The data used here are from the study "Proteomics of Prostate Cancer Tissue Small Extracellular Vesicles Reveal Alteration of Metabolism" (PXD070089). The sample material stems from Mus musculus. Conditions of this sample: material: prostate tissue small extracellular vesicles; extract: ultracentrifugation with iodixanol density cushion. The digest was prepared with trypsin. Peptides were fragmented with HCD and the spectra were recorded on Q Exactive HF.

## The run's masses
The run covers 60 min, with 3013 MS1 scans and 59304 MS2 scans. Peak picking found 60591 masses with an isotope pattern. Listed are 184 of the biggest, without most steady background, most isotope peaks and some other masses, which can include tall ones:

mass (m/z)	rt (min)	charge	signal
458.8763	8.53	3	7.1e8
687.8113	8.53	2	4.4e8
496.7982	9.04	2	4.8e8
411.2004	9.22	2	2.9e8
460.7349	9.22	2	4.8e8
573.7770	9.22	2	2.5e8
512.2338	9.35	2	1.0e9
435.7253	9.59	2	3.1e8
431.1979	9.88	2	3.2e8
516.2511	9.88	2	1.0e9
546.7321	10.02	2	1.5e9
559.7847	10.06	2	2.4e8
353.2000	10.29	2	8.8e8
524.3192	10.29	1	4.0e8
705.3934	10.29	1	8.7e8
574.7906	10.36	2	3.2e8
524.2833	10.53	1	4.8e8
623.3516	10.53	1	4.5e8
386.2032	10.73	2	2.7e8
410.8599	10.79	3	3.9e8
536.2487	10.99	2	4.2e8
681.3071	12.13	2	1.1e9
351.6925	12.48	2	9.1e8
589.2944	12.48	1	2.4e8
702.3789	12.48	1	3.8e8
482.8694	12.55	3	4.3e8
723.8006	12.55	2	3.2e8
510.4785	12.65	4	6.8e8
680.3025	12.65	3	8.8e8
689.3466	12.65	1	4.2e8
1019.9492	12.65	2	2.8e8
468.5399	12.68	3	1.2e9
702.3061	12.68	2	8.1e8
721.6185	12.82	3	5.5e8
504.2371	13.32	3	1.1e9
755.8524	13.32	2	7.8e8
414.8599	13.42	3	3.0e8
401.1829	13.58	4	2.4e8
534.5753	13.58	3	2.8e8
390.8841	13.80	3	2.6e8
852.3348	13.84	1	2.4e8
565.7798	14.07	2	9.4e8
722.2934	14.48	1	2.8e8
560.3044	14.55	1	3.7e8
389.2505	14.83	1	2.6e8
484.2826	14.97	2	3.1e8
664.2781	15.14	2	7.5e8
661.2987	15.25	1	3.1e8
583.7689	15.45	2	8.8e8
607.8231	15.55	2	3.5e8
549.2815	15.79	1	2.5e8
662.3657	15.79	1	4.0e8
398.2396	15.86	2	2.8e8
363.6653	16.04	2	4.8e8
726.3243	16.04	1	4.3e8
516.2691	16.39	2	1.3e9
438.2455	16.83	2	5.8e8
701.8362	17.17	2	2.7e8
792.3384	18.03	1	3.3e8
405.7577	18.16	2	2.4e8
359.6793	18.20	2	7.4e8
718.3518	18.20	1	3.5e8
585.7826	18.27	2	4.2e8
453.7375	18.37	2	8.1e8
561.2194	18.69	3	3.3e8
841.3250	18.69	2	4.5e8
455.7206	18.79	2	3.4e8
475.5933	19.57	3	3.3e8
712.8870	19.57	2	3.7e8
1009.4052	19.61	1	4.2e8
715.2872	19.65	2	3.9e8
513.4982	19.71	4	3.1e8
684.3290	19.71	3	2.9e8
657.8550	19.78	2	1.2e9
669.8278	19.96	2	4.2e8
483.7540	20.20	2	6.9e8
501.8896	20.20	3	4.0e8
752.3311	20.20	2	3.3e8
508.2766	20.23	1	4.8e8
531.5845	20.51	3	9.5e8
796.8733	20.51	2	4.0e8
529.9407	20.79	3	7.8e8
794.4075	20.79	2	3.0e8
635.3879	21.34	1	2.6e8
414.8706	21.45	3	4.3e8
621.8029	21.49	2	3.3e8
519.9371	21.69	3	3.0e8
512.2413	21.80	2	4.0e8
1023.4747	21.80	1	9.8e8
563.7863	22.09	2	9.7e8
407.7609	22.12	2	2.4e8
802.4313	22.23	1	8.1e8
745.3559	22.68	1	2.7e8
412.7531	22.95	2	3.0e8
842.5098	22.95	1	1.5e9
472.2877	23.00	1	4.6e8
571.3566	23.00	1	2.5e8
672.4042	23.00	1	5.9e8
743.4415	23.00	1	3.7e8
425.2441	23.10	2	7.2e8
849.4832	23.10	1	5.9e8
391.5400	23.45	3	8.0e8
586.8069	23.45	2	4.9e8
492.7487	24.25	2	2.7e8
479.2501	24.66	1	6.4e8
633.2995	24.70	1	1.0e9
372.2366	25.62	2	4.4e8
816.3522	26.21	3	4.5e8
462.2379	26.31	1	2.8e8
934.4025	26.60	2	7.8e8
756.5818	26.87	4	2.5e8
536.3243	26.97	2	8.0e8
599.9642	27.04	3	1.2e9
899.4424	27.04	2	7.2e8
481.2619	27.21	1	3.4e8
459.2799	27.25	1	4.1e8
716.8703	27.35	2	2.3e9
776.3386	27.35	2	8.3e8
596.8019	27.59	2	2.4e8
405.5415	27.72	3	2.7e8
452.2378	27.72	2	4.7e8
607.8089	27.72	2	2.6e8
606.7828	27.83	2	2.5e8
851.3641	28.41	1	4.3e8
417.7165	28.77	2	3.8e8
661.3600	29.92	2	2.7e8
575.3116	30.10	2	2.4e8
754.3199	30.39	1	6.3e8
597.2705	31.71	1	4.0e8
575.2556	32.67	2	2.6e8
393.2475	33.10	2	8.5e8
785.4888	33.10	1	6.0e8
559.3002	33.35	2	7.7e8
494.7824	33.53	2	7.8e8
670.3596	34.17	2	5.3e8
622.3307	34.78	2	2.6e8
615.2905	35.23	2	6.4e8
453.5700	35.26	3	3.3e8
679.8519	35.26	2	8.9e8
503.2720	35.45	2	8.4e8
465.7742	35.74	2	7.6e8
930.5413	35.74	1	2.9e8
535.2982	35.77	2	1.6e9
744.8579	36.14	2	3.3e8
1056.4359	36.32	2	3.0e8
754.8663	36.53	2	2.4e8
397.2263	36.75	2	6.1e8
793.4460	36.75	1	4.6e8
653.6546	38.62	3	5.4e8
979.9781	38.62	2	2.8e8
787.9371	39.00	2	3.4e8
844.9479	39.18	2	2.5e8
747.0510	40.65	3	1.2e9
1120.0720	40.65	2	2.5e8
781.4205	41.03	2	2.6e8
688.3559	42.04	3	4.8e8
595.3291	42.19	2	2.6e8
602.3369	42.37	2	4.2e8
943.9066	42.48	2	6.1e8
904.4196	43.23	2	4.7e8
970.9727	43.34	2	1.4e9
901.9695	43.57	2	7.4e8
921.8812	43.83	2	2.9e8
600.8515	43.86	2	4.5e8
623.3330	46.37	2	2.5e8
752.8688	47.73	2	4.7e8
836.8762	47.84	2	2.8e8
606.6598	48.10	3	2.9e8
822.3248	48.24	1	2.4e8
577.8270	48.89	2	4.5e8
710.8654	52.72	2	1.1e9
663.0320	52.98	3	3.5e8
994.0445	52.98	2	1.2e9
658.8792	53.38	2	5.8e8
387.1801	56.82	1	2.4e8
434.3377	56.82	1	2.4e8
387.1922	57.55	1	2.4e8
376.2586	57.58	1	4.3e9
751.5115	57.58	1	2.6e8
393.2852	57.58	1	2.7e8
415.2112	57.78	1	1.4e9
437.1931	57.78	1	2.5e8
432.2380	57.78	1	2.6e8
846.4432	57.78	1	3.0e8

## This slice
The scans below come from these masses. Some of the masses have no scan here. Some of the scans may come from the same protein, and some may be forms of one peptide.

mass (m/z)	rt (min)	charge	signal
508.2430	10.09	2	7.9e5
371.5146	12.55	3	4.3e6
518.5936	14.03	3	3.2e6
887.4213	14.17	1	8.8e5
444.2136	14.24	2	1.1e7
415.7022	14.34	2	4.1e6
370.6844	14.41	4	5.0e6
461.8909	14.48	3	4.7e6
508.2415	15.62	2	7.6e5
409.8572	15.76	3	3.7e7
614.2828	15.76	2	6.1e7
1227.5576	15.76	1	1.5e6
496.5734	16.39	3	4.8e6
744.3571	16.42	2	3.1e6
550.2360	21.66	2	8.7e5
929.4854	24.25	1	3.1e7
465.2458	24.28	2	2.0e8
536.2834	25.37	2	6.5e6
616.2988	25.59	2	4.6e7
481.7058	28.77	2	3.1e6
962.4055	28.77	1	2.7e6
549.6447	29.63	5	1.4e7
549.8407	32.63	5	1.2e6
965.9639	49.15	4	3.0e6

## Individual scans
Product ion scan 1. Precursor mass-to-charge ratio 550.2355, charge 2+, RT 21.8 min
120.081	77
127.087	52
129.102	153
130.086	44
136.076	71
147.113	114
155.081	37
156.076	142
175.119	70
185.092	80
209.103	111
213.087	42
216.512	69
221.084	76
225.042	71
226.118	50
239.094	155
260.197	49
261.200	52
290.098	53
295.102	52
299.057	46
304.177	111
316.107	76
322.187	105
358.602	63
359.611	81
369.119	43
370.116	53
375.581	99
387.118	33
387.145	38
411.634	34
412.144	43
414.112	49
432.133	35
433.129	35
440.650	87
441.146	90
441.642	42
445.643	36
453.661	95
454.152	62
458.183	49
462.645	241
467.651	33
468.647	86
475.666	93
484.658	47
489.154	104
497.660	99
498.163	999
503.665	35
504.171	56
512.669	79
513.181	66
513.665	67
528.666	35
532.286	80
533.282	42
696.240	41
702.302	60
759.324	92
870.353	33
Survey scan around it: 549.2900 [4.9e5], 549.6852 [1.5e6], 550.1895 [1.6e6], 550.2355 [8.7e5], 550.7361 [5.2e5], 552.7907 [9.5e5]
Suggested sequence: DPQGPFAAC(+57.02)H (very likely, 90%)
Protein: Mucin-2 (Fcgbpl1, E9PVG8)
Matched peaks: 156.076 -> y1 | 316.107 -> y2 | 387.145 -> y3 | 458.183 -> y4 | 702.302 -> y6 | 759.324 -> y7 | 213.087 -> b2 | 870.353 -> y8-NH3 | 185.092 -> a2 | 120.081 -> imm. F

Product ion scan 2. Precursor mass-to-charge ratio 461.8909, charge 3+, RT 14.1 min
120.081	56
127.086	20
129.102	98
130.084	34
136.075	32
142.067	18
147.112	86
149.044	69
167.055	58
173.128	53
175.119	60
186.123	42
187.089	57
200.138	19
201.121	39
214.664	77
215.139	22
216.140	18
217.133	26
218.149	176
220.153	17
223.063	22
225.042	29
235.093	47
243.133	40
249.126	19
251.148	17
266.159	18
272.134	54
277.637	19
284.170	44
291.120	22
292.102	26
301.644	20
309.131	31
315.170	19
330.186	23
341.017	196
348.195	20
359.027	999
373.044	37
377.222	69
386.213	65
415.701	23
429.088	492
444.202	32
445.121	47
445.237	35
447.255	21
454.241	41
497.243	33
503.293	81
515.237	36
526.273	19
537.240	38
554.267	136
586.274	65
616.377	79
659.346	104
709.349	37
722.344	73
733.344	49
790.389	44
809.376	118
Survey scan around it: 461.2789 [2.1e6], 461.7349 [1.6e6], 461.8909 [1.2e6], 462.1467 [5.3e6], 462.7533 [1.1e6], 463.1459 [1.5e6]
Suggested sequence: RDPQGPFAAC(+57.02)HK (near certain, 99%)
Protein: Mucin-2 (Fcgbpl1, E9PVG8)
Matched peaks: 147.112 -> y1 | 284.170 -> y2 | 444.202 -> y3 | 515.237 -> y4 | 586.274 -> y5 | 733.344 -> y6 | 415.701 -> y7(2+) | 272.134 -> b2 | 497.243 -> b4 | 249.126 -> b4(2+) | 554.267 -> b5 | 277.637 -> b5(2+) | 129.102 -> y1-H2O | 130.084 -> y1-NH3 | 266.159 -> y2-H2O | 537.240 -> b5-NH3 | 526.273 -> a5 | 120.081 -> imm. F

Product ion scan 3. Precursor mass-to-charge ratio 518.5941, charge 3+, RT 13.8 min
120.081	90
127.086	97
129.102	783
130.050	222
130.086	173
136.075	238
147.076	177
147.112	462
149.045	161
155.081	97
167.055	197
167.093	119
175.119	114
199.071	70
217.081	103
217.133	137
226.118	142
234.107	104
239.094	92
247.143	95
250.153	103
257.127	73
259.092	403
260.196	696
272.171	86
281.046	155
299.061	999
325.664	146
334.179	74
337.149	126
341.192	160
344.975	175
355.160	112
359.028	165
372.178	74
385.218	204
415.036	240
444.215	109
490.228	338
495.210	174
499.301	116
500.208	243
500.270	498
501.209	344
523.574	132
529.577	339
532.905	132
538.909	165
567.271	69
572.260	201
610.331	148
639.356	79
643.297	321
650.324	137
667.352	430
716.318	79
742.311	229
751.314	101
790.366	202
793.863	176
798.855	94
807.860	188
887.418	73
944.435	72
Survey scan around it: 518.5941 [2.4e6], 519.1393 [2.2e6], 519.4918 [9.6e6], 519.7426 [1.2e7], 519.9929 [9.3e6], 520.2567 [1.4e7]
Against scan 2, this peptide measures about 170.11 Da heavier. Recurring here: that scan's y1. Moved by the same mass, divided by the ion's charge: scan 2's b4 to 667.352 (b6 here), b4(2+) to 334.179 (b6(2+) here).
Suggested sequence: IRDPQGPFAAC(+57.02)H(+57.02)K (very likely, 90%)
Protein: Mucin-2 (Fcgbpl1, E9PVG8)
Matched peaks: 147.112 -> y1 | 341.192 -> y2 | 572.260 -> y4 | 643.297 -> y5 | 790.366 -> y6 | 887.418 -> y7 | 444.215 -> y7(2+) | 944.435 -> y8 | 385.218 -> b3 | 610.331 -> b5 | 667.352 -> b6 | 334.179 -> b6(2+) | 129.102 -> y1-H2O | 130.086 -> y1-NH3 | 127.086 -> b2-NH3(2+) | 650.324 -> b6-NH3 | 325.664 -> b6-NH3(2+) | 639.356 -> a6 | 120.081 -> imm. F

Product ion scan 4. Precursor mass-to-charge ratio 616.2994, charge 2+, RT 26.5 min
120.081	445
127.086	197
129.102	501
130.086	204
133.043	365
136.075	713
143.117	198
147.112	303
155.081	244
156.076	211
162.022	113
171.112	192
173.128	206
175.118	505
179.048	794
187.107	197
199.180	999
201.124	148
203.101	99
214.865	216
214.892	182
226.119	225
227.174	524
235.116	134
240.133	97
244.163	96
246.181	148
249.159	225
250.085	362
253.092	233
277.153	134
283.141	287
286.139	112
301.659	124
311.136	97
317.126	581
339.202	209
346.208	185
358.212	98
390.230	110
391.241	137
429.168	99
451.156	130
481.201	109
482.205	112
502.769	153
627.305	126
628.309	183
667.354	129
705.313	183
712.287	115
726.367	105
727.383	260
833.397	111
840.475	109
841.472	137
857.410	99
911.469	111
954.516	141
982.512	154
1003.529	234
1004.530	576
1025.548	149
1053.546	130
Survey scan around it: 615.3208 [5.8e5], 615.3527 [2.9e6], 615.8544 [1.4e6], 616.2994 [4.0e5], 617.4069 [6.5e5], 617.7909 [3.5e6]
Suggested sequence: IRDPQGPFAAC(+57.02) (likely, 70%)
Protein: Mucin-2 (Fcgbpl1, E9PVG8), if the peptide is right
Matched peaks: 179.048 -> y1 | 250.085 -> y2 | 667.354 -> b6 | 911.469 -> b8 | 982.512 -> b9 | 1053.546 -> b10 | 954.516 -> a9 | 1025.548 -> a10 | 120.081 -> imm. F | 133.043 -> imm. C(cam)

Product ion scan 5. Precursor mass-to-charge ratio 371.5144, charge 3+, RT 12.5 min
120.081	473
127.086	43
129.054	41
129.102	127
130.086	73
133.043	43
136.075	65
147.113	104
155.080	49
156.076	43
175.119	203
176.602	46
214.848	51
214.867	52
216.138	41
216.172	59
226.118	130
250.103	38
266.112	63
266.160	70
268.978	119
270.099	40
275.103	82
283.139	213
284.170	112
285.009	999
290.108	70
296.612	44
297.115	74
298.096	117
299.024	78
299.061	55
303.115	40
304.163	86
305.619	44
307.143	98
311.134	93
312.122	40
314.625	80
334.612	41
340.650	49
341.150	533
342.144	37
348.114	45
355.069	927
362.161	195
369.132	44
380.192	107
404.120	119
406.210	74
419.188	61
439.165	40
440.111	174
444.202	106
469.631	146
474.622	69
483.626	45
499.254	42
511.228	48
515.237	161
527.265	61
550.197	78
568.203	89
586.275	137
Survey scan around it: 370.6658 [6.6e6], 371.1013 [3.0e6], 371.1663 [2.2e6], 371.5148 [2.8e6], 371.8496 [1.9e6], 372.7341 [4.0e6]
Compared with scan 2, the neutral mass is about 271.13 Da lighter. Recurring here: that scan's y1, y2, y3, y4 and y5. Moved by the same mass: scan 2's b4 to 226.118 (b2 here), b5 to 283.139 (b3 here).
Suggested sequence: PQGPFAAC(+57.02)HK (near certain, 99%)
Protein: Mucin-2 (Fcgbpl1, E9PVG8)
Matched peaks: 147.113 -> y1 | 284.170 -> y2 | 444.202 -> y3 | 515.237 -> y4 | 586.275 -> y5 | 226.118 -> b2 | 283.139 -> b3 | 380.192 -> b4 | 527.265 -> b5 | 129.102 -> y1-H2O | 130.086 -> y1-NH3 | 266.160 -> y2-H2O | 266.112 -> b3-NH3 | 369.132 -> int(AC(+57.02)H) | 120.081 -> imm. F | 133.043 -> imm. C(cam)

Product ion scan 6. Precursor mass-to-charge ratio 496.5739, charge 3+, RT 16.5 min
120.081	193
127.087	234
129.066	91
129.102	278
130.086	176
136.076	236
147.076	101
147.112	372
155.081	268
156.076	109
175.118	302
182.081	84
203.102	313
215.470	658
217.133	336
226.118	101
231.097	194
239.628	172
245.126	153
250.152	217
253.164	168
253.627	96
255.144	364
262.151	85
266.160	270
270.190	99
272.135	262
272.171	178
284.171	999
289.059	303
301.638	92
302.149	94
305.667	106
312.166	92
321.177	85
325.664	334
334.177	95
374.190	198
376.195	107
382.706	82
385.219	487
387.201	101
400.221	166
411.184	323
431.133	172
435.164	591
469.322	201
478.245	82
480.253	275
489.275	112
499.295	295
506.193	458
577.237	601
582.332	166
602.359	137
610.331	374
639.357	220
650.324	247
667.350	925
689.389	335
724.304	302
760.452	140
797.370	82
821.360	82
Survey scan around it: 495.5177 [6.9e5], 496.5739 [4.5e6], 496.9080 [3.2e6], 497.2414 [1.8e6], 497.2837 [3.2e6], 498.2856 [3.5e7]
Relative to scan 3, the neutral mass is about 66.06 Da lighter. Recurring here: that scan's b3, b5, b6, b6(2+) and y1. Moved by the same mass, divided by the ion's charge: scan 3's y4 to 506.193, y5 to 577.237, y6 to 724.304, y7 to 821.360, y7(2+) to 411.184.
Suggested sequence: IRDPQGPFAAC(+47.98)HK (very likely, 90%)
Protein: Mucin-2 (Fcgbpl1, E9PVG8)
Matched peaks: 147.112 -> y1 | 284.171 -> y2 | 435.164 -> y3 | 506.193 -> y4 | 577.237 -> y5 | 724.304 -> y6 | 821.360 -> y7 | 411.184 -> y7(2+) | 270.190 -> b2 | 385.219 -> b3 | 610.331 -> b5 | 305.667 -> b5(2+) | 667.350 -> b6 | 334.177 -> b6(2+) | 382.706 -> b7(2+) | 129.102 -> y1-H2O | 130.086 -> y1-NH3 | 266.160 -> y2-H2O | 253.164 -> b2-NH3 | 127.087 -> b2-NH3(2+) | 650.324 -> b6-NH3 | 325.664 -> b6-NH3(2+) | 374.190 -> b7-NH3(2+) | 582.332 -> a5 | 639.357 -> a6 | 155.081 -> int(GP) | 217.133 -> int(PF-CO) | 226.118 -> int(PQ) | 245.126 -> int(PF) | 272.135 -> int(RD) | 289.059 -> int(C(+47.98)H) | 302.149 -> int(GPF) | 387.201 -> int(PFAA) | 431.133 -> int(AAC(+47.98)H) | 120.081 -> imm. F

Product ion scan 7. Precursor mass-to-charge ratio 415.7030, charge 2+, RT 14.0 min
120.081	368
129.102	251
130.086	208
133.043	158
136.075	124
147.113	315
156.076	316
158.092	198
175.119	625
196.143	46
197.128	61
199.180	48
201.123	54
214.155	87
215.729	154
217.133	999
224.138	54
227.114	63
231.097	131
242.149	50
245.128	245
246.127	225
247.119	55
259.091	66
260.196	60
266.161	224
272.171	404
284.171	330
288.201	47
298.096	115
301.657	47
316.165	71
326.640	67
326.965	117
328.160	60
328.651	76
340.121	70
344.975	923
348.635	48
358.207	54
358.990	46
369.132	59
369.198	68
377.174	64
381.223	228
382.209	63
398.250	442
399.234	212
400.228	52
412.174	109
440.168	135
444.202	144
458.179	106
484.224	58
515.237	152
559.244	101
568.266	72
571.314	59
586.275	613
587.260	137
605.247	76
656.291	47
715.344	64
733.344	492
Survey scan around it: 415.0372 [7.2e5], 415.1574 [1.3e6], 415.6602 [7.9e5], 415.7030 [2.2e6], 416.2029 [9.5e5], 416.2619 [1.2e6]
Relative to scan 5, the neutral mass is about 282.13 Da lighter. Recurring here: that scan's y1, y2, y3, y4 and y5. Moved by the same mass: that scan's b5 to 245.128 (b2 here).
Suggested sequence: PFAAC(+57.02)HK (near certain, 99%)
Protein: Mucin-2 (Fcgbpl1, E9PVG8)
Matched peaks: 147.113 -> y1 | 284.171 -> y2 | 444.202 -> y3 | 515.237 -> y4 | 586.275 -> y5 | 733.344 -> y6 | 245.128 -> b2 | 316.165 -> b3 | 129.102 -> y1-H2O | 130.086 -> y1-NH3 | 266.161 -> y2-H2O | 217.133 -> a2 | 369.132 -> int(AC(+57.02)H) | 440.168 -> int(AAC(+57.02)H) | 120.081 -> imm. F | 133.043 -> imm. C(cam)

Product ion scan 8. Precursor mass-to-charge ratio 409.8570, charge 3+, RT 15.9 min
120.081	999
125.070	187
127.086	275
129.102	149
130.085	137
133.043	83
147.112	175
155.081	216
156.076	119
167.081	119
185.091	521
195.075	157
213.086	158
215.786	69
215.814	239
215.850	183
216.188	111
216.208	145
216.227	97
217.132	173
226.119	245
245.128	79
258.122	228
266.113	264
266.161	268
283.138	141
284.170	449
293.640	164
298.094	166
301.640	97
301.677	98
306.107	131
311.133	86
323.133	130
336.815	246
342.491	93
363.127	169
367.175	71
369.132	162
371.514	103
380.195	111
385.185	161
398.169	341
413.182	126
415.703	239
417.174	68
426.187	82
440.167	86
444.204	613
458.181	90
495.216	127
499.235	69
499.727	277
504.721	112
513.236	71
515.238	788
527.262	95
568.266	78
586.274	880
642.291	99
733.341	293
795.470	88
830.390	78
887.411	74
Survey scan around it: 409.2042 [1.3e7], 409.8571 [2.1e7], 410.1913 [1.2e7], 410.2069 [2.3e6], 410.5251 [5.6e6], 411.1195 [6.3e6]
Against scan 5, the neutral mass is about 115.03 Da heavier. Shared peaks include scan 5's y1, y2, y3, y4 and y5. Shifted by that mass: scan 5's b3 to 398.169 (b4 here), b4 to 495.216 (b5 here), b5 to 642.291 (b6 here).
Suggested sequence: DPQGPFAAC(+57.02)HK (near certain, 99%)
Protein: Mucin-2 (Fcgbpl1, E9PVG8)
Matched peaks: 147.112 -> y1 | 284.170 -> y2 | 444.204 -> y3 | 515.238 -> y4 | 258.122 -> y4(2+) | 586.274 -> y5 | 293.640 -> y5(2+) | 733.341 -> y6 | 367.175 -> y6(2+) | 830.390 -> y7 | 415.703 -> y7(2+) | 887.411 -> y8 | 371.514 -> y10(3+) | 213.086 -> b2 | 398.169 -> b4 | 495.216 -> b5 | 642.291 -> b6 | 129.102 -> y1-H2O | 130.085 -> y1-NH3 | 266.161 -> y2-H2O | 426.187 -> y3-H2O | 499.727 -> y9-NH3(2+) | 195.075 -> b2-H2O | 323.133 -> b3-H2O | 185.091 -> a2 | 127.086 -> int(GP-CO) | 155.081 -> int(GP) | 217.132 -> int(PF-CO) | 226.119 -> int(PQ) | 245.128 -> int(PF) | 283.138 -> int(PQG) | 298.094 -> int(C(+57.02)H) | 369.132 -> int(AC(+57.02)H) | 440.167 -> int(AAC(+57.02)H) | 527.262 -> int(PQGPF) | 120.081 -> imm. F | 133.043 -> imm. C(cam)

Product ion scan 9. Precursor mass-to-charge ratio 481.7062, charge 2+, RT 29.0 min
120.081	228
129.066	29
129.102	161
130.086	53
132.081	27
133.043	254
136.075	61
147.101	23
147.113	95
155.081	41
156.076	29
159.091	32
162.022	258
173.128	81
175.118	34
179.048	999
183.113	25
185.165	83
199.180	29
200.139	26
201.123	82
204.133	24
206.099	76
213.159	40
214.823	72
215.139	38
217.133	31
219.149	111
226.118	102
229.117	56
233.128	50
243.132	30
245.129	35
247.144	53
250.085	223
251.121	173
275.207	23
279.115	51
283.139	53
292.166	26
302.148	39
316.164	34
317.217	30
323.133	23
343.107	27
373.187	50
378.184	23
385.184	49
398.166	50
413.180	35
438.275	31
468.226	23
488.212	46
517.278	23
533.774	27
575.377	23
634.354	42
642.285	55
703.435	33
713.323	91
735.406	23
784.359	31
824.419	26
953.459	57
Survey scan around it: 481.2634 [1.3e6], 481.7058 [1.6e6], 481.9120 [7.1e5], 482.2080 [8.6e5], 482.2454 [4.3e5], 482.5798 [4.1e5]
Against scan 8, this peptide measures about 265.15 Da lighter. Shared peaks include scan 8's b4 and b6. Shifted by that mass: that scan's y3 to 179.048 (y1 here), y4 to 250.085 (y2 here).
Suggested sequence: DPQGPFAAC(+57.02) (very likely, 95%)
Protein: Mucin-2 (Fcgbpl1, E9PVG8)
Matched peaks: 179.048 -> y1 | 250.085 -> y2 | 398.166 -> b4 | 642.285 -> b6 | 713.323 -> b7 | 784.359 -> b8 | 323.133 -> b3-H2O | 283.139 -> int(PQG) | 302.148 -> int(GPF) | 316.164 -> int(PFA) | 373.187 -> int(GPFA) | 120.081 -> imm. F | 133.043 -> imm. C(cam)

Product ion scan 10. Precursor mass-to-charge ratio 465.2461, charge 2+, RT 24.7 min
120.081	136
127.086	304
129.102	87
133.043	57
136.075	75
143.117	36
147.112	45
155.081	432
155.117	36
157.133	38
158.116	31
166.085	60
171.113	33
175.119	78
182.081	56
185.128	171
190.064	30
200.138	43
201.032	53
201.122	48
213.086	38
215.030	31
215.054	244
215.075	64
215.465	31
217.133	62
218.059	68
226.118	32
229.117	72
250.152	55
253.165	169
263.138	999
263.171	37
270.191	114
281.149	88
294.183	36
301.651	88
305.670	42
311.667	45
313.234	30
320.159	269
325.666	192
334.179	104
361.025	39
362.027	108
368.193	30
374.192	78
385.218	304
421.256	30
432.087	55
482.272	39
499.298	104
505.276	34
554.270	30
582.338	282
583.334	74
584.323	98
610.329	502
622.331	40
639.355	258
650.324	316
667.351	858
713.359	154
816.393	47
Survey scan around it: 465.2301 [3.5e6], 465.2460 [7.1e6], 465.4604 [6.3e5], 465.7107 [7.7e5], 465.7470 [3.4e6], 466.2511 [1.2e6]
Compared with scan 3, this peptide measures about 624.28 Da lighter. Recurring here: scan 3's b3, b5, b6 and b6(2+). Shifted by that mass: scan 3's y6 to 166.085 (y1 here), y7 to 263.138 (y2 here), y8 to 320.159 (y3 here).
Suggested sequence: IRDPQGPF (near certain, 99%)
Protein: Mucin-2 (Fcgbpl1, E9PVG8)
Matched peaks: 166.085 -> y1 | 263.138 -> y2 | 320.159 -> y3 | 816.393 -> y7 | 270.191 -> b2 | 385.218 -> b3 | 482.272 -> b4 | 610.329 -> b5 | 305.670 -> b5(2+) | 667.351 -> b6 | 334.179 -> b6(2+) | 253.165 -> b2-NH3 | 368.193 -> b3-NH3 | 650.324 -> b6-NH3 | 325.666 -> b6-NH3(2+) | 374.192 -> b7-NH3(2+) | 582.338 -> a5 | 639.355 -> a6 | 127.086 -> int(GP-CO) | 155.081 -> int(GP) | 213.086 -> int(DP) | 226.118 -> int(PQ) | 120.081 -> imm. F

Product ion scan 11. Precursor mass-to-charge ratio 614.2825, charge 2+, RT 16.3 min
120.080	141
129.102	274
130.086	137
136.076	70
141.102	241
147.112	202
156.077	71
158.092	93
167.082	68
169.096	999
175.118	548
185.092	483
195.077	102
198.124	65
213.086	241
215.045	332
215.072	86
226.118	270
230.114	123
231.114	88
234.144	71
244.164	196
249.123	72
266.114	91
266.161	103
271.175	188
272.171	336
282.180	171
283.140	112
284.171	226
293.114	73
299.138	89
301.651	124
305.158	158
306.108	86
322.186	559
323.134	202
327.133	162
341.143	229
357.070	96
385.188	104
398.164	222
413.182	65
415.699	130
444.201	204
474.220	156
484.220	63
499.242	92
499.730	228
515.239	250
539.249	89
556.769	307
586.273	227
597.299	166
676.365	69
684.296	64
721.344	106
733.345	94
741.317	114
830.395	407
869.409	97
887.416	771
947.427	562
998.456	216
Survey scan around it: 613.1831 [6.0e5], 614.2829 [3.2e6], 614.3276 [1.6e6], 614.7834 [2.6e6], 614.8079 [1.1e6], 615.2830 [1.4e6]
The same neutral mass as scan 8, at another charge and at about the same time. The peaks in common include scan 8's y2, y3, y4, y5, y6, y7, y7(2+) and y8.
Suggested sequence: DPQGPFAAC(+57.02)HK (near certain, 99%)
Protein: Mucin-2 (Fcgbpl1, E9PVG8)
Matched peaks: 147.112 -> y1 | 284.171 -> y2 | 444.201 -> y3 | 515.239 -> y4 | 586.273 -> y5 | 733.345 -> y6 | 830.395 -> y7 | 415.699 -> y7(2+) | 887.416 -> y8 | 556.769 -> y10(2+) | 213.086 -> b2 | 341.143 -> b3 | 398.164 -> b4 | 129.102 -> y1-H2O | 130.086 -> y1-NH3 | 266.161 -> y2-H2O | 998.456 -> y9-NH3 | 499.730 -> y9-NH3(2+) | 195.077 -> b2-H2O | 323.134 -> b3-H2O | 185.092 -> a2 | 283.140 -> int(PQG) | 120.080 -> imm. F

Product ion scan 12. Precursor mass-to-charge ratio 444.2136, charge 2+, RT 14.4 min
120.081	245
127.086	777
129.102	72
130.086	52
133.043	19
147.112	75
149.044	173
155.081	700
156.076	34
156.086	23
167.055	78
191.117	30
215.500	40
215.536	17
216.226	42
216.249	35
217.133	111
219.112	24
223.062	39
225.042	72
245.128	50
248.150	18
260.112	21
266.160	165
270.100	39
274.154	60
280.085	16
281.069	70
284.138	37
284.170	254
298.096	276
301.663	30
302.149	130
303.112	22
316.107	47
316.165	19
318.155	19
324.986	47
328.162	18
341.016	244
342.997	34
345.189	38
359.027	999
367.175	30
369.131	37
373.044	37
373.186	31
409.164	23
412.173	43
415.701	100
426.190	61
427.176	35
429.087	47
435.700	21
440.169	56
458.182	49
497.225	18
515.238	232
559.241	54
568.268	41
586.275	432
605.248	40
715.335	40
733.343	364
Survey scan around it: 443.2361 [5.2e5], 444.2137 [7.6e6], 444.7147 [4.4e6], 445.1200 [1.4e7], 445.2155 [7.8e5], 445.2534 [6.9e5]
Against scan 7, the neutral mass is about 57.02 Da heavier. Shared peaks include scan 7's y1, y2, y4, y5 and y6. Shifted by that mass: that scan's b2 to 302.149 (b3 here), b3 to 373.186 (b4 here).
Suggested sequence: GPFAAC(+57.02)HK (near certain, 99%)
Protein: Mucin-2 (Fcgbpl1, E9PVG8)
Matched peaks: 147.112 -> y1 | 284.170 -> y2 | 515.238 -> y4 | 586.275 -> y5 | 733.343 -> y6 | 367.175 -> y6(2+) | 415.701 -> y7(2+) | 155.081 -> b2 | 302.149 -> b3 | 373.186 -> b4 | 129.102 -> y1-H2O | 130.086 -> y1-NH3 | 266.160 -> y2-H2O | 426.190 -> y3-H2O | 427.176 -> y3-NH3 | 497.225 -> y4-H2O | 284.138 -> b3-H2O | 127.086 -> a2 | 274.154 -> a3 | 345.189 -> a4 | 435.700 -> precursor-NH3(2+) | 191.117 -> int(FA-CO) | 217.133 -> int(PF-CO) | 219.112 -> int(FA) | 245.128 -> int(PF) | 270.100 -> int(C(+57.02)H-CO) | 298.096 -> int(C(+57.02)H) | 303.112 -> int(AAC(+57.02)) | 316.165 -> int(PFA) | 369.131 -> int(AC(+57.02)H) | 440.169 -> int(AAC(+57.02)H) | 120.081 -> imm. F | 133.043 -> imm. C(cam) | 156.086 -> b2 13C

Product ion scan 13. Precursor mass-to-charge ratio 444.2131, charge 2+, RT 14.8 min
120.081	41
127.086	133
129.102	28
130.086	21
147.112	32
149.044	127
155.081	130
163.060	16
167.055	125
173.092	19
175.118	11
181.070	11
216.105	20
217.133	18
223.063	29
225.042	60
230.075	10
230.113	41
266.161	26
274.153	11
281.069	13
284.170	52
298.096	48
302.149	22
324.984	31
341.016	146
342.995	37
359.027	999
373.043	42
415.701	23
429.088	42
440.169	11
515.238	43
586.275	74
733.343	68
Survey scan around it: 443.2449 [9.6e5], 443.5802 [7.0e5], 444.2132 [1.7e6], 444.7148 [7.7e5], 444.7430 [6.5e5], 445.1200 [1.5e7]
The same precursor as scan 12 and at about the same time. Shared peaks include scan 12's b2, b3, y1, y2, y4, y5, y6 and y7(2+).
Suggested sequence: GPFAAC(+57.02)HK (near certain, 99%)
Protein: Mucin-2 (Fcgbpl1, E9PVG8)
Matched peaks: 147.112 -> y1 | 284.170 -> y2 | 515.238 -> y4 | 586.275 -> y5 | 733.343 -> y6 | 415.701 -> y7(2+) | 155.081 -> b2 | 302.149 -> b3 | 129.102 -> y1-H2O | 130.086 -> y1-NH3 | 266.161 -> y2-H2O | 127.086 -> a2 | 274.153 -> a3 | 440.169 -> int(AAC(+57.02)H) | 120.081 -> imm. F

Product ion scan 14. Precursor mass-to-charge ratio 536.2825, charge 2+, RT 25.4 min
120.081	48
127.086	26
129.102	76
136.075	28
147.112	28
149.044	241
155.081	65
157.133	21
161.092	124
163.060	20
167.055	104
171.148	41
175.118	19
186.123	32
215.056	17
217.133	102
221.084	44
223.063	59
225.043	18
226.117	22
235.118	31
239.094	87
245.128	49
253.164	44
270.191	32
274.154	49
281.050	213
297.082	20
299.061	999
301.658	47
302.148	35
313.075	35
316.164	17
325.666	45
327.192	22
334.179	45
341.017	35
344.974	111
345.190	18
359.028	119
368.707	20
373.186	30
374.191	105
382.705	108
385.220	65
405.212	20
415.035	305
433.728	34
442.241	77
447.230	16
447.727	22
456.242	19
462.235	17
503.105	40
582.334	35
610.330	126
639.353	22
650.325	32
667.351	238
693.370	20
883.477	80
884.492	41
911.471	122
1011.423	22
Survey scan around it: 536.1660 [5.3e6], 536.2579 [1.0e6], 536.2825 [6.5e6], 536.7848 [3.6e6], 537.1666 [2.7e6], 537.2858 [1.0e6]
Against scan 10, this peptide measures about 142.07 Da heavier. Recurring here: that scan's b2, b3, b5, b6 and b6(2+). Moved by the same mass: that scan's y2 to 405.212 (y4 here), y3 to 462.235 (y5 here).
Suggested sequence: IRDPQGPFAA (near certain, 99%)
Protein: Mucin-2 (Fcgbpl1, E9PVG8)
Matched peaks: 161.092 -> y2 | 405.212 -> y4 | 462.235 -> y5 | 270.191 -> b2 | 385.220 -> b3 | 610.330 -> b5 | 667.351 -> b6 | 334.179 -> b6(2+) | 382.705 -> b7(2+) | 911.471 -> b8 | 456.242 -> b8(2+) | 253.164 -> b2-NH3 | 650.325 -> b6-NH3 | 325.666 -> b6-NH3(2+) | 374.191 -> b7-NH3(2+) | 447.230 -> b8-H2O(2+) | 447.727 -> b8-NH3(2+) | 582.334 -> a5 | 639.353 -> a6 | 883.477 -> a8 | 302.148 -> int(GPF) | 316.164 -> int(PFA) | 373.186 -> int(GPFA) | 120.081 -> imm. F

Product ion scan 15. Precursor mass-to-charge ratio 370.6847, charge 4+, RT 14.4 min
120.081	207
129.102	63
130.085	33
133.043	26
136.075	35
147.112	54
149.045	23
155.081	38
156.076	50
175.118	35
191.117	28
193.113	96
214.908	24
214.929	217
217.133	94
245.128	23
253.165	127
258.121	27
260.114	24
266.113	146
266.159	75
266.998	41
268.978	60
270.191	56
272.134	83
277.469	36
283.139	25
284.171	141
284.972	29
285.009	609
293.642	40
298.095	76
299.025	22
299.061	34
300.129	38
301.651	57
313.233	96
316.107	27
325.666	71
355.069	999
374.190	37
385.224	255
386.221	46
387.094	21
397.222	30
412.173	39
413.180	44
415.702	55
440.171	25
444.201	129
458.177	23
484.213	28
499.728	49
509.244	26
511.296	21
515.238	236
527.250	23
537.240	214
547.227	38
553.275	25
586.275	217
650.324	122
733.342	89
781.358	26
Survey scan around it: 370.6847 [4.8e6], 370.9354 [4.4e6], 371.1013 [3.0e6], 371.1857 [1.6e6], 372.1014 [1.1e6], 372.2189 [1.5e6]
Compared with scan 6, this peptide measures about 7.99 Da lighter. Recurring here: that scan's b2, y1 and y2.
Suggested sequence: IRDPQ(-17.03)GPFAAC(+57.02)HK (likely, 75%)
Protein: Mucin-2 (Fcgbpl1, E9PVG8), if the peptide is right
Matched peaks: 147.112 -> y1 | 284.171 -> y2 | 444.201 -> y3 | 515.238 -> y4 | 258.121 -> y4(2+) | 586.275 -> y5 | 293.642 -> y5(2+) | 733.342 -> y6 | 415.702 -> y7(2+) | 277.469 -> y7(3+) | 499.728 -> y9(2+) | 270.191 -> b2 | 193.113 -> b3(2+) | 650.324 -> b6 | 325.666 -> b6(2+) | 374.190 -> b7(2+) | 129.102 -> y1-H2O | 130.085 -> y1-NH3 | 266.159 -> y2-H2O | 253.165 -> b2-NH3 | 266.113 -> int(PQ(-17.03)G) | 413.180 -> int(Q(-17.03)GPF) | 440.171 -> int(AAC(+57.02)H) | 120.081 -> imm. F | 133.043 -> imm. C(cam)

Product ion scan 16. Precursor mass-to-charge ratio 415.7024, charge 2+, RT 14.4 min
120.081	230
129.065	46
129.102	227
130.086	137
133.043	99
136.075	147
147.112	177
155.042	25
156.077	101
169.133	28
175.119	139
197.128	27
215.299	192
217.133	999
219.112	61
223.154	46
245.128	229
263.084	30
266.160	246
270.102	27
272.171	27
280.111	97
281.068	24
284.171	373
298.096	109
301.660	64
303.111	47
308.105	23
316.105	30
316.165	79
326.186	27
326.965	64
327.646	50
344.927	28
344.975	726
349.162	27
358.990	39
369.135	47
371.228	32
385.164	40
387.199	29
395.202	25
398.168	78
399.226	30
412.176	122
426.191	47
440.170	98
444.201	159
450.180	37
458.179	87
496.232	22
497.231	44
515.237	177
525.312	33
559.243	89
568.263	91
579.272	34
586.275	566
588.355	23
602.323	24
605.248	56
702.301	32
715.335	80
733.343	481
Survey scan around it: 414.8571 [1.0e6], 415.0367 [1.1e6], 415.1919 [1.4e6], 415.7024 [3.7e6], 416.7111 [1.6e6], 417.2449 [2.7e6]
The same precursor as scan 7 and at about the same time. The peaks in common include that scan's b2, b3, y1, y2, y3, y4, y5 and y6.
Suggested sequence: PFAAC(+57.02)HK (near certain, 99%)
Protein: Mucin-2 (Fcgbpl1, E9PVG8)
Matched peaks: 147.112 -> y1 | 284.171 -> y2 | 444.201 -> y3 | 515.237 -> y4 | 586.275 -> y5 | 733.343 -> y6 | 245.128 -> b2 | 316.165 -> b3 | 387.199 -> b4 | 129.102 -> y1-H2O | 130.086 -> y1-NH3 | 266.160 -> y2-H2O | 426.191 -> y3-H2O | 497.231 -> y4-H2O | 217.133 -> a2 | 219.112 -> int(FA) | 270.102 -> int(C(+57.02)H-CO) | 298.096 -> int(C(+57.02)H) | 303.111 -> int(AAC(+57.02)) | 369.135 -> int(AC(+57.02)H) | 440.170 -> int(AAC(+57.02)H) | 450.180 -> int(FAAC(+57.02)) | 120.081 -> imm. F | 133.043 -> imm. C(cam)

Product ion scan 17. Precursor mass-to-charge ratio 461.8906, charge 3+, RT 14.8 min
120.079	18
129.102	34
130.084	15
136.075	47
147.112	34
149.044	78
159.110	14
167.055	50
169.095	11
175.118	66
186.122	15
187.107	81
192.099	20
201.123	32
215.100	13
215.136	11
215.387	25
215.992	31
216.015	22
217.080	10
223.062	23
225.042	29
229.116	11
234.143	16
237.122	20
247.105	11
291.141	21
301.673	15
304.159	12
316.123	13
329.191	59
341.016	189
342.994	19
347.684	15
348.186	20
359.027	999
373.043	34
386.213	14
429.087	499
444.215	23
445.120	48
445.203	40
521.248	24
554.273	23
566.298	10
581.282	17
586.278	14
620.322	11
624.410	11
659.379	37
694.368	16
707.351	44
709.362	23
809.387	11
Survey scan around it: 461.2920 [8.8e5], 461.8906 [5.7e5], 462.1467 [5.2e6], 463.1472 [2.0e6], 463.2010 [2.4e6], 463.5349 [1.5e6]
Same precursor as scan 2. The peaks in common include scan 2's b5, y1 and y5.
Suggested sequence: RDPQGPFAAC(+57.02)HK (toss-up, 55%)
Protein: Mucin-2 (Fcgbpl1, E9PVG8), if the peptide is right
Matched peaks: 147.112 -> y1 | 586.278 -> y5 | 444.215 -> y8(2+) | 554.273 -> b5 | 129.102 -> y1-H2O | 130.084 -> y1-NH3 | 120.079 -> imm. F

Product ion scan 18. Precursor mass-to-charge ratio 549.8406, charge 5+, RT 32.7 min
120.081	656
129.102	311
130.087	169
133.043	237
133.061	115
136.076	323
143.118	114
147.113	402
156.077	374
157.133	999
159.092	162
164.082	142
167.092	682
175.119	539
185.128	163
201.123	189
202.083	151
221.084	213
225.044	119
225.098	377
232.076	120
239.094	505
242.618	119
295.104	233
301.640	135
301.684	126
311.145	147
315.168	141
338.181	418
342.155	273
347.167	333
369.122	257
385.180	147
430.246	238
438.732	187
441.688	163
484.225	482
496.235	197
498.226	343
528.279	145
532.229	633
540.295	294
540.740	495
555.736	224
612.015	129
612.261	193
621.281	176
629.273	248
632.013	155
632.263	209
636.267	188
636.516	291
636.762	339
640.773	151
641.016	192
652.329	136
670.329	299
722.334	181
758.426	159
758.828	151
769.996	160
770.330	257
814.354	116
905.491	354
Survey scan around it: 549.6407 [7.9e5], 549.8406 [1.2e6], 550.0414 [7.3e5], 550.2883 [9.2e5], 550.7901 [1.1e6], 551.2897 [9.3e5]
Suggested sequence: ALN(+0.98)HSEYFHQC(+57.02)VFDLC(+57.02)THHGDR with an M+1 precursor (likely, 70%); ALNHSEYFHQ(+0.98)C(+57.02)VFDLC(+57.02)THHGDR with an M+1 precursor (long shot, 15%)
Protein: Mucin-2 (Fcgbpl1, E9PVG8)
Matched peaks, assuming the first: 175.119 -> y1 | 347.167 -> y3 | 484.225 -> y4 | 242.618 -> y4(2+) | 621.281 -> y5 | 311.145 -> y5(2+) | 722.334 -> y6 | 441.688 -> y7(2+) | 498.226 -> y8(2+) | 555.736 -> y9(2+) | 629.273 -> y10(2+) | 758.828 -> y12(2+) | 769.996 -> y18(3+) | 185.128 -> b2 | 636.267 -> b6-NH3 | 157.133 -> a2 | 120.081 -> imm. F | 133.043 -> imm. C(cam) | 136.076 -> imm. Y | 770.330 -> y18(3+) 13C

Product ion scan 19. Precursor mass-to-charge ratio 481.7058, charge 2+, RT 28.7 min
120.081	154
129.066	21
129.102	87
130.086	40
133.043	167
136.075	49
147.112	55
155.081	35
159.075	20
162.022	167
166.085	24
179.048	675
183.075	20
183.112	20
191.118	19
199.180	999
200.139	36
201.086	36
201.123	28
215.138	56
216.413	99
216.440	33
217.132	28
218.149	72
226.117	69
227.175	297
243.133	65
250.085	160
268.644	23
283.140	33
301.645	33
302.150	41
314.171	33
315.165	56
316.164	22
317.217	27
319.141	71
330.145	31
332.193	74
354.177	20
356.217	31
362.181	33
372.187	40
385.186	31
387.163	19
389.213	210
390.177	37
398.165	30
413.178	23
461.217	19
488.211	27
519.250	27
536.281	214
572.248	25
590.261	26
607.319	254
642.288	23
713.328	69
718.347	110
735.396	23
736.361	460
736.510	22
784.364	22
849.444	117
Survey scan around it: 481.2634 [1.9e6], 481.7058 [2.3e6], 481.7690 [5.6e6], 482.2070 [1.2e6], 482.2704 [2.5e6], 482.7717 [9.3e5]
The same precursor as scan 9 and at about the same time. The peaks in common include that scan's b4, b6, b7, b8, y1 and y2.
Suggested sequence: DPQGPFAAC(+57.02) (very likely, 95%)
Protein: Mucin-2 (Fcgbpl1, E9PVG8)
Matched peaks: 179.048 -> y1 | 250.085 -> y2 | 398.165 -> b4 | 642.288 -> b6 | 713.328 -> b7 | 784.364 -> b8 | 120.081 -> imm. F | 133.043 -> imm. C(cam)

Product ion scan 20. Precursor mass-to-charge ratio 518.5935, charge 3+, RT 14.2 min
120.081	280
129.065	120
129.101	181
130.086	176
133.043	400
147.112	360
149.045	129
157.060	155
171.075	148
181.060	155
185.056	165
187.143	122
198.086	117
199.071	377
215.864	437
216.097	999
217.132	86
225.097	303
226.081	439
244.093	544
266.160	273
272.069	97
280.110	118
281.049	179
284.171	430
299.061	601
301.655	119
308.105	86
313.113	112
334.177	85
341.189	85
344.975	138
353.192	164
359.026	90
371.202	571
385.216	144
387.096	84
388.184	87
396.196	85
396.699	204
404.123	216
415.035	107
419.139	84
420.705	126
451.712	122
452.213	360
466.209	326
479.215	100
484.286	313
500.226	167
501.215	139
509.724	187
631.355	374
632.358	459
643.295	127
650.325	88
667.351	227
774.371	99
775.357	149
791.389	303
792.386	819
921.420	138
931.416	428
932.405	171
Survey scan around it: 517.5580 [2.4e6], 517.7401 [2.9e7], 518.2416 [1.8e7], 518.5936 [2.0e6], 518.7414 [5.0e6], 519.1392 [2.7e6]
Suggested sequence: IRDPQGPFAAC(+57.02)H(+57.02)K (long shot, 35%)
Protein: Mucin-2 (Fcgbpl1, E9PVG8), if the peptide is right
Matched peaks: 147.112 -> y1 | 341.189 -> y2 | 501.215 -> y3 | 643.295 -> y5 | 385.216 -> b3 | 667.351 -> b6 | 334.177 -> b6(2+) | 129.101 -> y1-H2O | 130.086 -> y1-NH3 | 650.325 -> b6-NH3 | 120.081 -> imm. F | 133.043 -> imm. C(cam)

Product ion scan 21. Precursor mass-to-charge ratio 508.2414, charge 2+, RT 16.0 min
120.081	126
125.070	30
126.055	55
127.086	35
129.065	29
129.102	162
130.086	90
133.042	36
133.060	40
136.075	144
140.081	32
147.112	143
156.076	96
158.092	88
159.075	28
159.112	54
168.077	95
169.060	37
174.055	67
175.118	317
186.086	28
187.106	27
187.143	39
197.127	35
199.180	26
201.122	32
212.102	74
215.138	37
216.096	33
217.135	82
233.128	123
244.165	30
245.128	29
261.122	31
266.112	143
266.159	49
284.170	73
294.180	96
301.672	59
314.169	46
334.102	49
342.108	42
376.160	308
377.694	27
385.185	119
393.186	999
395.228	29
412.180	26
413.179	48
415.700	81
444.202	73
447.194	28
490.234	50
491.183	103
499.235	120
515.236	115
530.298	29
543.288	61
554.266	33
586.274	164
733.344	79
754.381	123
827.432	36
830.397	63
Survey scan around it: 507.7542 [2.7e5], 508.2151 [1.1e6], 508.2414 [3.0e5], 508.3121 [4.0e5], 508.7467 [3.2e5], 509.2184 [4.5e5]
Against scan 5, this peptide measures about 97.05 Da lighter. Shared peaks include scan 5's y1, y2, y3, y4 and y5. Shifted by that mass: that scan's b3 to 186.086 (b2 here).
Suggested sequence: QGPFAAC(+57.02)HK (near certain, 99%)
Protein: Mucin-2 (Fcgbpl1, E9PVG8)
Matched peaks: 147.112 -> y1 | 284.170 -> y2 | 444.202 -> y3 | 515.236 -> y4 | 586.274 -> y5 | 733.344 -> y6 | 830.397 -> y7 | 415.700 -> y7(2+) | 186.086 -> b2 | 129.102 -> y1-H2O | 130.086 -> y1-NH3 | 266.159 -> y2-H2O | 168.077 -> b2-H2O | 169.060 -> b2-NH3 | 266.112 -> b3-NH3 | 413.179 -> b4-NH3 | 554.266 -> b6-H2O | 158.092 -> a2 | 499.235 -> precursor-H2O(2+) | 120.081 -> imm. F | 133.042 -> imm. C(cam)

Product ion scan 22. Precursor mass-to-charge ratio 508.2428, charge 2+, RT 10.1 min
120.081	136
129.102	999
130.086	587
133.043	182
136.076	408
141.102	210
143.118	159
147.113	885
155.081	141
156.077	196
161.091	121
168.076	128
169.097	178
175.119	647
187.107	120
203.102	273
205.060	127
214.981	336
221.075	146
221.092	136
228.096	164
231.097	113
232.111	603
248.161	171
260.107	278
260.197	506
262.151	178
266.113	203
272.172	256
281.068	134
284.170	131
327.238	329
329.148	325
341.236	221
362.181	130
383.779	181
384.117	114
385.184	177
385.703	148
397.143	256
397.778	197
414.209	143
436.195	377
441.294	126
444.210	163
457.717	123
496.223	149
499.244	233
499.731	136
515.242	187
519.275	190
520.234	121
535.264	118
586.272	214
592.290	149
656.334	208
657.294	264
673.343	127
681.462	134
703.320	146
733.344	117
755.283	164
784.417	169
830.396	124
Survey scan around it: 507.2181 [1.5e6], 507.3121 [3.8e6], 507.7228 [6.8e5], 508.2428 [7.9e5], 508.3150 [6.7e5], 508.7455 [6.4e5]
Same precursor as scan 21, but 6 min earlier. The peaks in common include that scan's y1, y2, y3, y4, y5, y6 and y7.
Suggested sequence: QGPFAAC(+57.02)HK (near certain, 99%)
Protein: Mucin-2 (Fcgbpl1, E9PVG8)
Matched peaks: 147.113 -> y1 | 284.170 -> y2 | 444.210 -> y3 | 515.242 -> y4 | 586.272 -> y5 | 733.344 -> y6 | 830.396 -> y7 | 129.102 -> y1-H2O | 130.086 -> y1-NH3 | 168.076 -> b2-H2O | 266.113 -> b3-NH3 | 499.244 -> precursor-H2O(2+) | 499.731 -> precursor-NH3(2+) | 120.081 -> imm. F | 133.043 -> imm. C(cam)

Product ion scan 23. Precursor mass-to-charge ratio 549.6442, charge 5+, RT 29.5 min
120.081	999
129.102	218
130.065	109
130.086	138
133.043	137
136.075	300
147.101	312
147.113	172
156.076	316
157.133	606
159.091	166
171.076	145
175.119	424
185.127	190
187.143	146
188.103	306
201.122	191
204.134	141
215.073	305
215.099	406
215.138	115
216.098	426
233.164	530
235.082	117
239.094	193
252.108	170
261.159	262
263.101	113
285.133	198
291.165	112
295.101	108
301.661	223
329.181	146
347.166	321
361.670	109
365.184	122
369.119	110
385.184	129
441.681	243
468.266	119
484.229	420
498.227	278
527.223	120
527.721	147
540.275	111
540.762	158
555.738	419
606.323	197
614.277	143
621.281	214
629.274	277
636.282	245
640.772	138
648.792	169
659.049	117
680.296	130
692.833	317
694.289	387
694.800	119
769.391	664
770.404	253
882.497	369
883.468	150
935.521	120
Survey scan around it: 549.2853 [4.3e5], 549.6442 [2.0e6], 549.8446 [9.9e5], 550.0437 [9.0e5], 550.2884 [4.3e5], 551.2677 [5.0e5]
Suggested sequence: ALNHSEYFHQC(+57.02)VFDLC(+57.02)THHGDR with an M+1 precursor (near certain, 99%)
Protein: Mucin-2 (Fcgbpl1, E9PVG8)
Matched peaks: 175.119 -> y1 | 347.166 -> y3 | 484.229 -> y4 | 621.281 -> y5 | 361.670 -> y6(2+) | 441.681 -> y7(2+) | 498.227 -> y8(2+) | 555.738 -> y9(2+) | 629.274 -> y10(2+) | 185.127 -> b2 | 614.277 -> b10(2+) | 694.289 -> b11(2+) | 157.133 -> a2 | 120.081 -> imm. F | 133.043 -> imm. C(cam) | 136.075 -> imm. Y

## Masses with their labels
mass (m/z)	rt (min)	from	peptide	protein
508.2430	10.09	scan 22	QGPFAAC(+57.02)HK	Fcgbpl1
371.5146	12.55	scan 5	PQGPFAAC(+57.02)HK	Fcgbpl1
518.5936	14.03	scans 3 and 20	IRDPQGPFAAC(+57.02)H(+57.02)K	Fcgbpl1
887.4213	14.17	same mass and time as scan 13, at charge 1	GPFAAC(+57.02)HK	Fcgbpl1
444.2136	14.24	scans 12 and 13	GPFAAC(+57.02)HK	Fcgbpl1
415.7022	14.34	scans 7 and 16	PFAAC(+57.02)HK	Fcgbpl1
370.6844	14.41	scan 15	IRDPQ(-17.03)GPFAAC(+57.02)HK (uncertain)	Fcgbpl1, if the peptide is right
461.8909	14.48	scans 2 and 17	RDPQGPFAAC(+57.02)HK	Fcgbpl1
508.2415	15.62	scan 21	QGPFAAC(+57.02)HK	Fcgbpl1
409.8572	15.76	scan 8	DPQGPFAAC(+57.02)HK	Fcgbpl1
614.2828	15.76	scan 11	DPQGPFAAC(+57.02)HK	Fcgbpl1
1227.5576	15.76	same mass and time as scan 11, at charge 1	DPQGPFAAC(+57.02)HK	Fcgbpl1
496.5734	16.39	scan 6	IRDPQGPFAAC(+47.98)HK	Fcgbpl1
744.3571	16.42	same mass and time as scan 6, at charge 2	IRDPQGPFAAC(+47.98)HK	Fcgbpl1
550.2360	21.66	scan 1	DPQGPFAAC(+57.02)H	Fcgbpl1
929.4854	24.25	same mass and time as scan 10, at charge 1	IRDPQGPF	Fcgbpl1
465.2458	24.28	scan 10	IRDPQGPF	Fcgbpl1
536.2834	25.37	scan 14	IRDPQGPFAA	Fcgbpl1
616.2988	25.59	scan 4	IRDPQGPFAAC(+57.02) (uncertain)	Fcgbpl1, if the peptide is right
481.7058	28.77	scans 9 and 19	DPQGPFAAC(+57.02)	Fcgbpl1
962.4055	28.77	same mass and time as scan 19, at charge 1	DPQGPFAAC(+57.02)	Fcgbpl1
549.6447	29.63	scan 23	ALNHSEYFHQC(+57.02)VFDLC(+57.02)THHGDR with an M+1 precursor	Fcgbpl1
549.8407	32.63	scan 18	ALN(+0.98)HSEYFHQC(+57.02)VFDLC(+57.02)THHGDR with an M+1 precursor (uncertain)	Fcgbpl1
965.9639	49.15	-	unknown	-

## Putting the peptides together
- Scans 1, 2, 3, 5, 6, 7, 8, 9, 10, 11, 12, 13, 14, 16, 18, 19, 21, 22 and 23: 12 peptides of Mucin-2 (Fcgbpl1, E9PVG8). These scans cover residues 2229-2263 of its 2581 residues. Scans 4, 15, 17 and 20 may belong here too.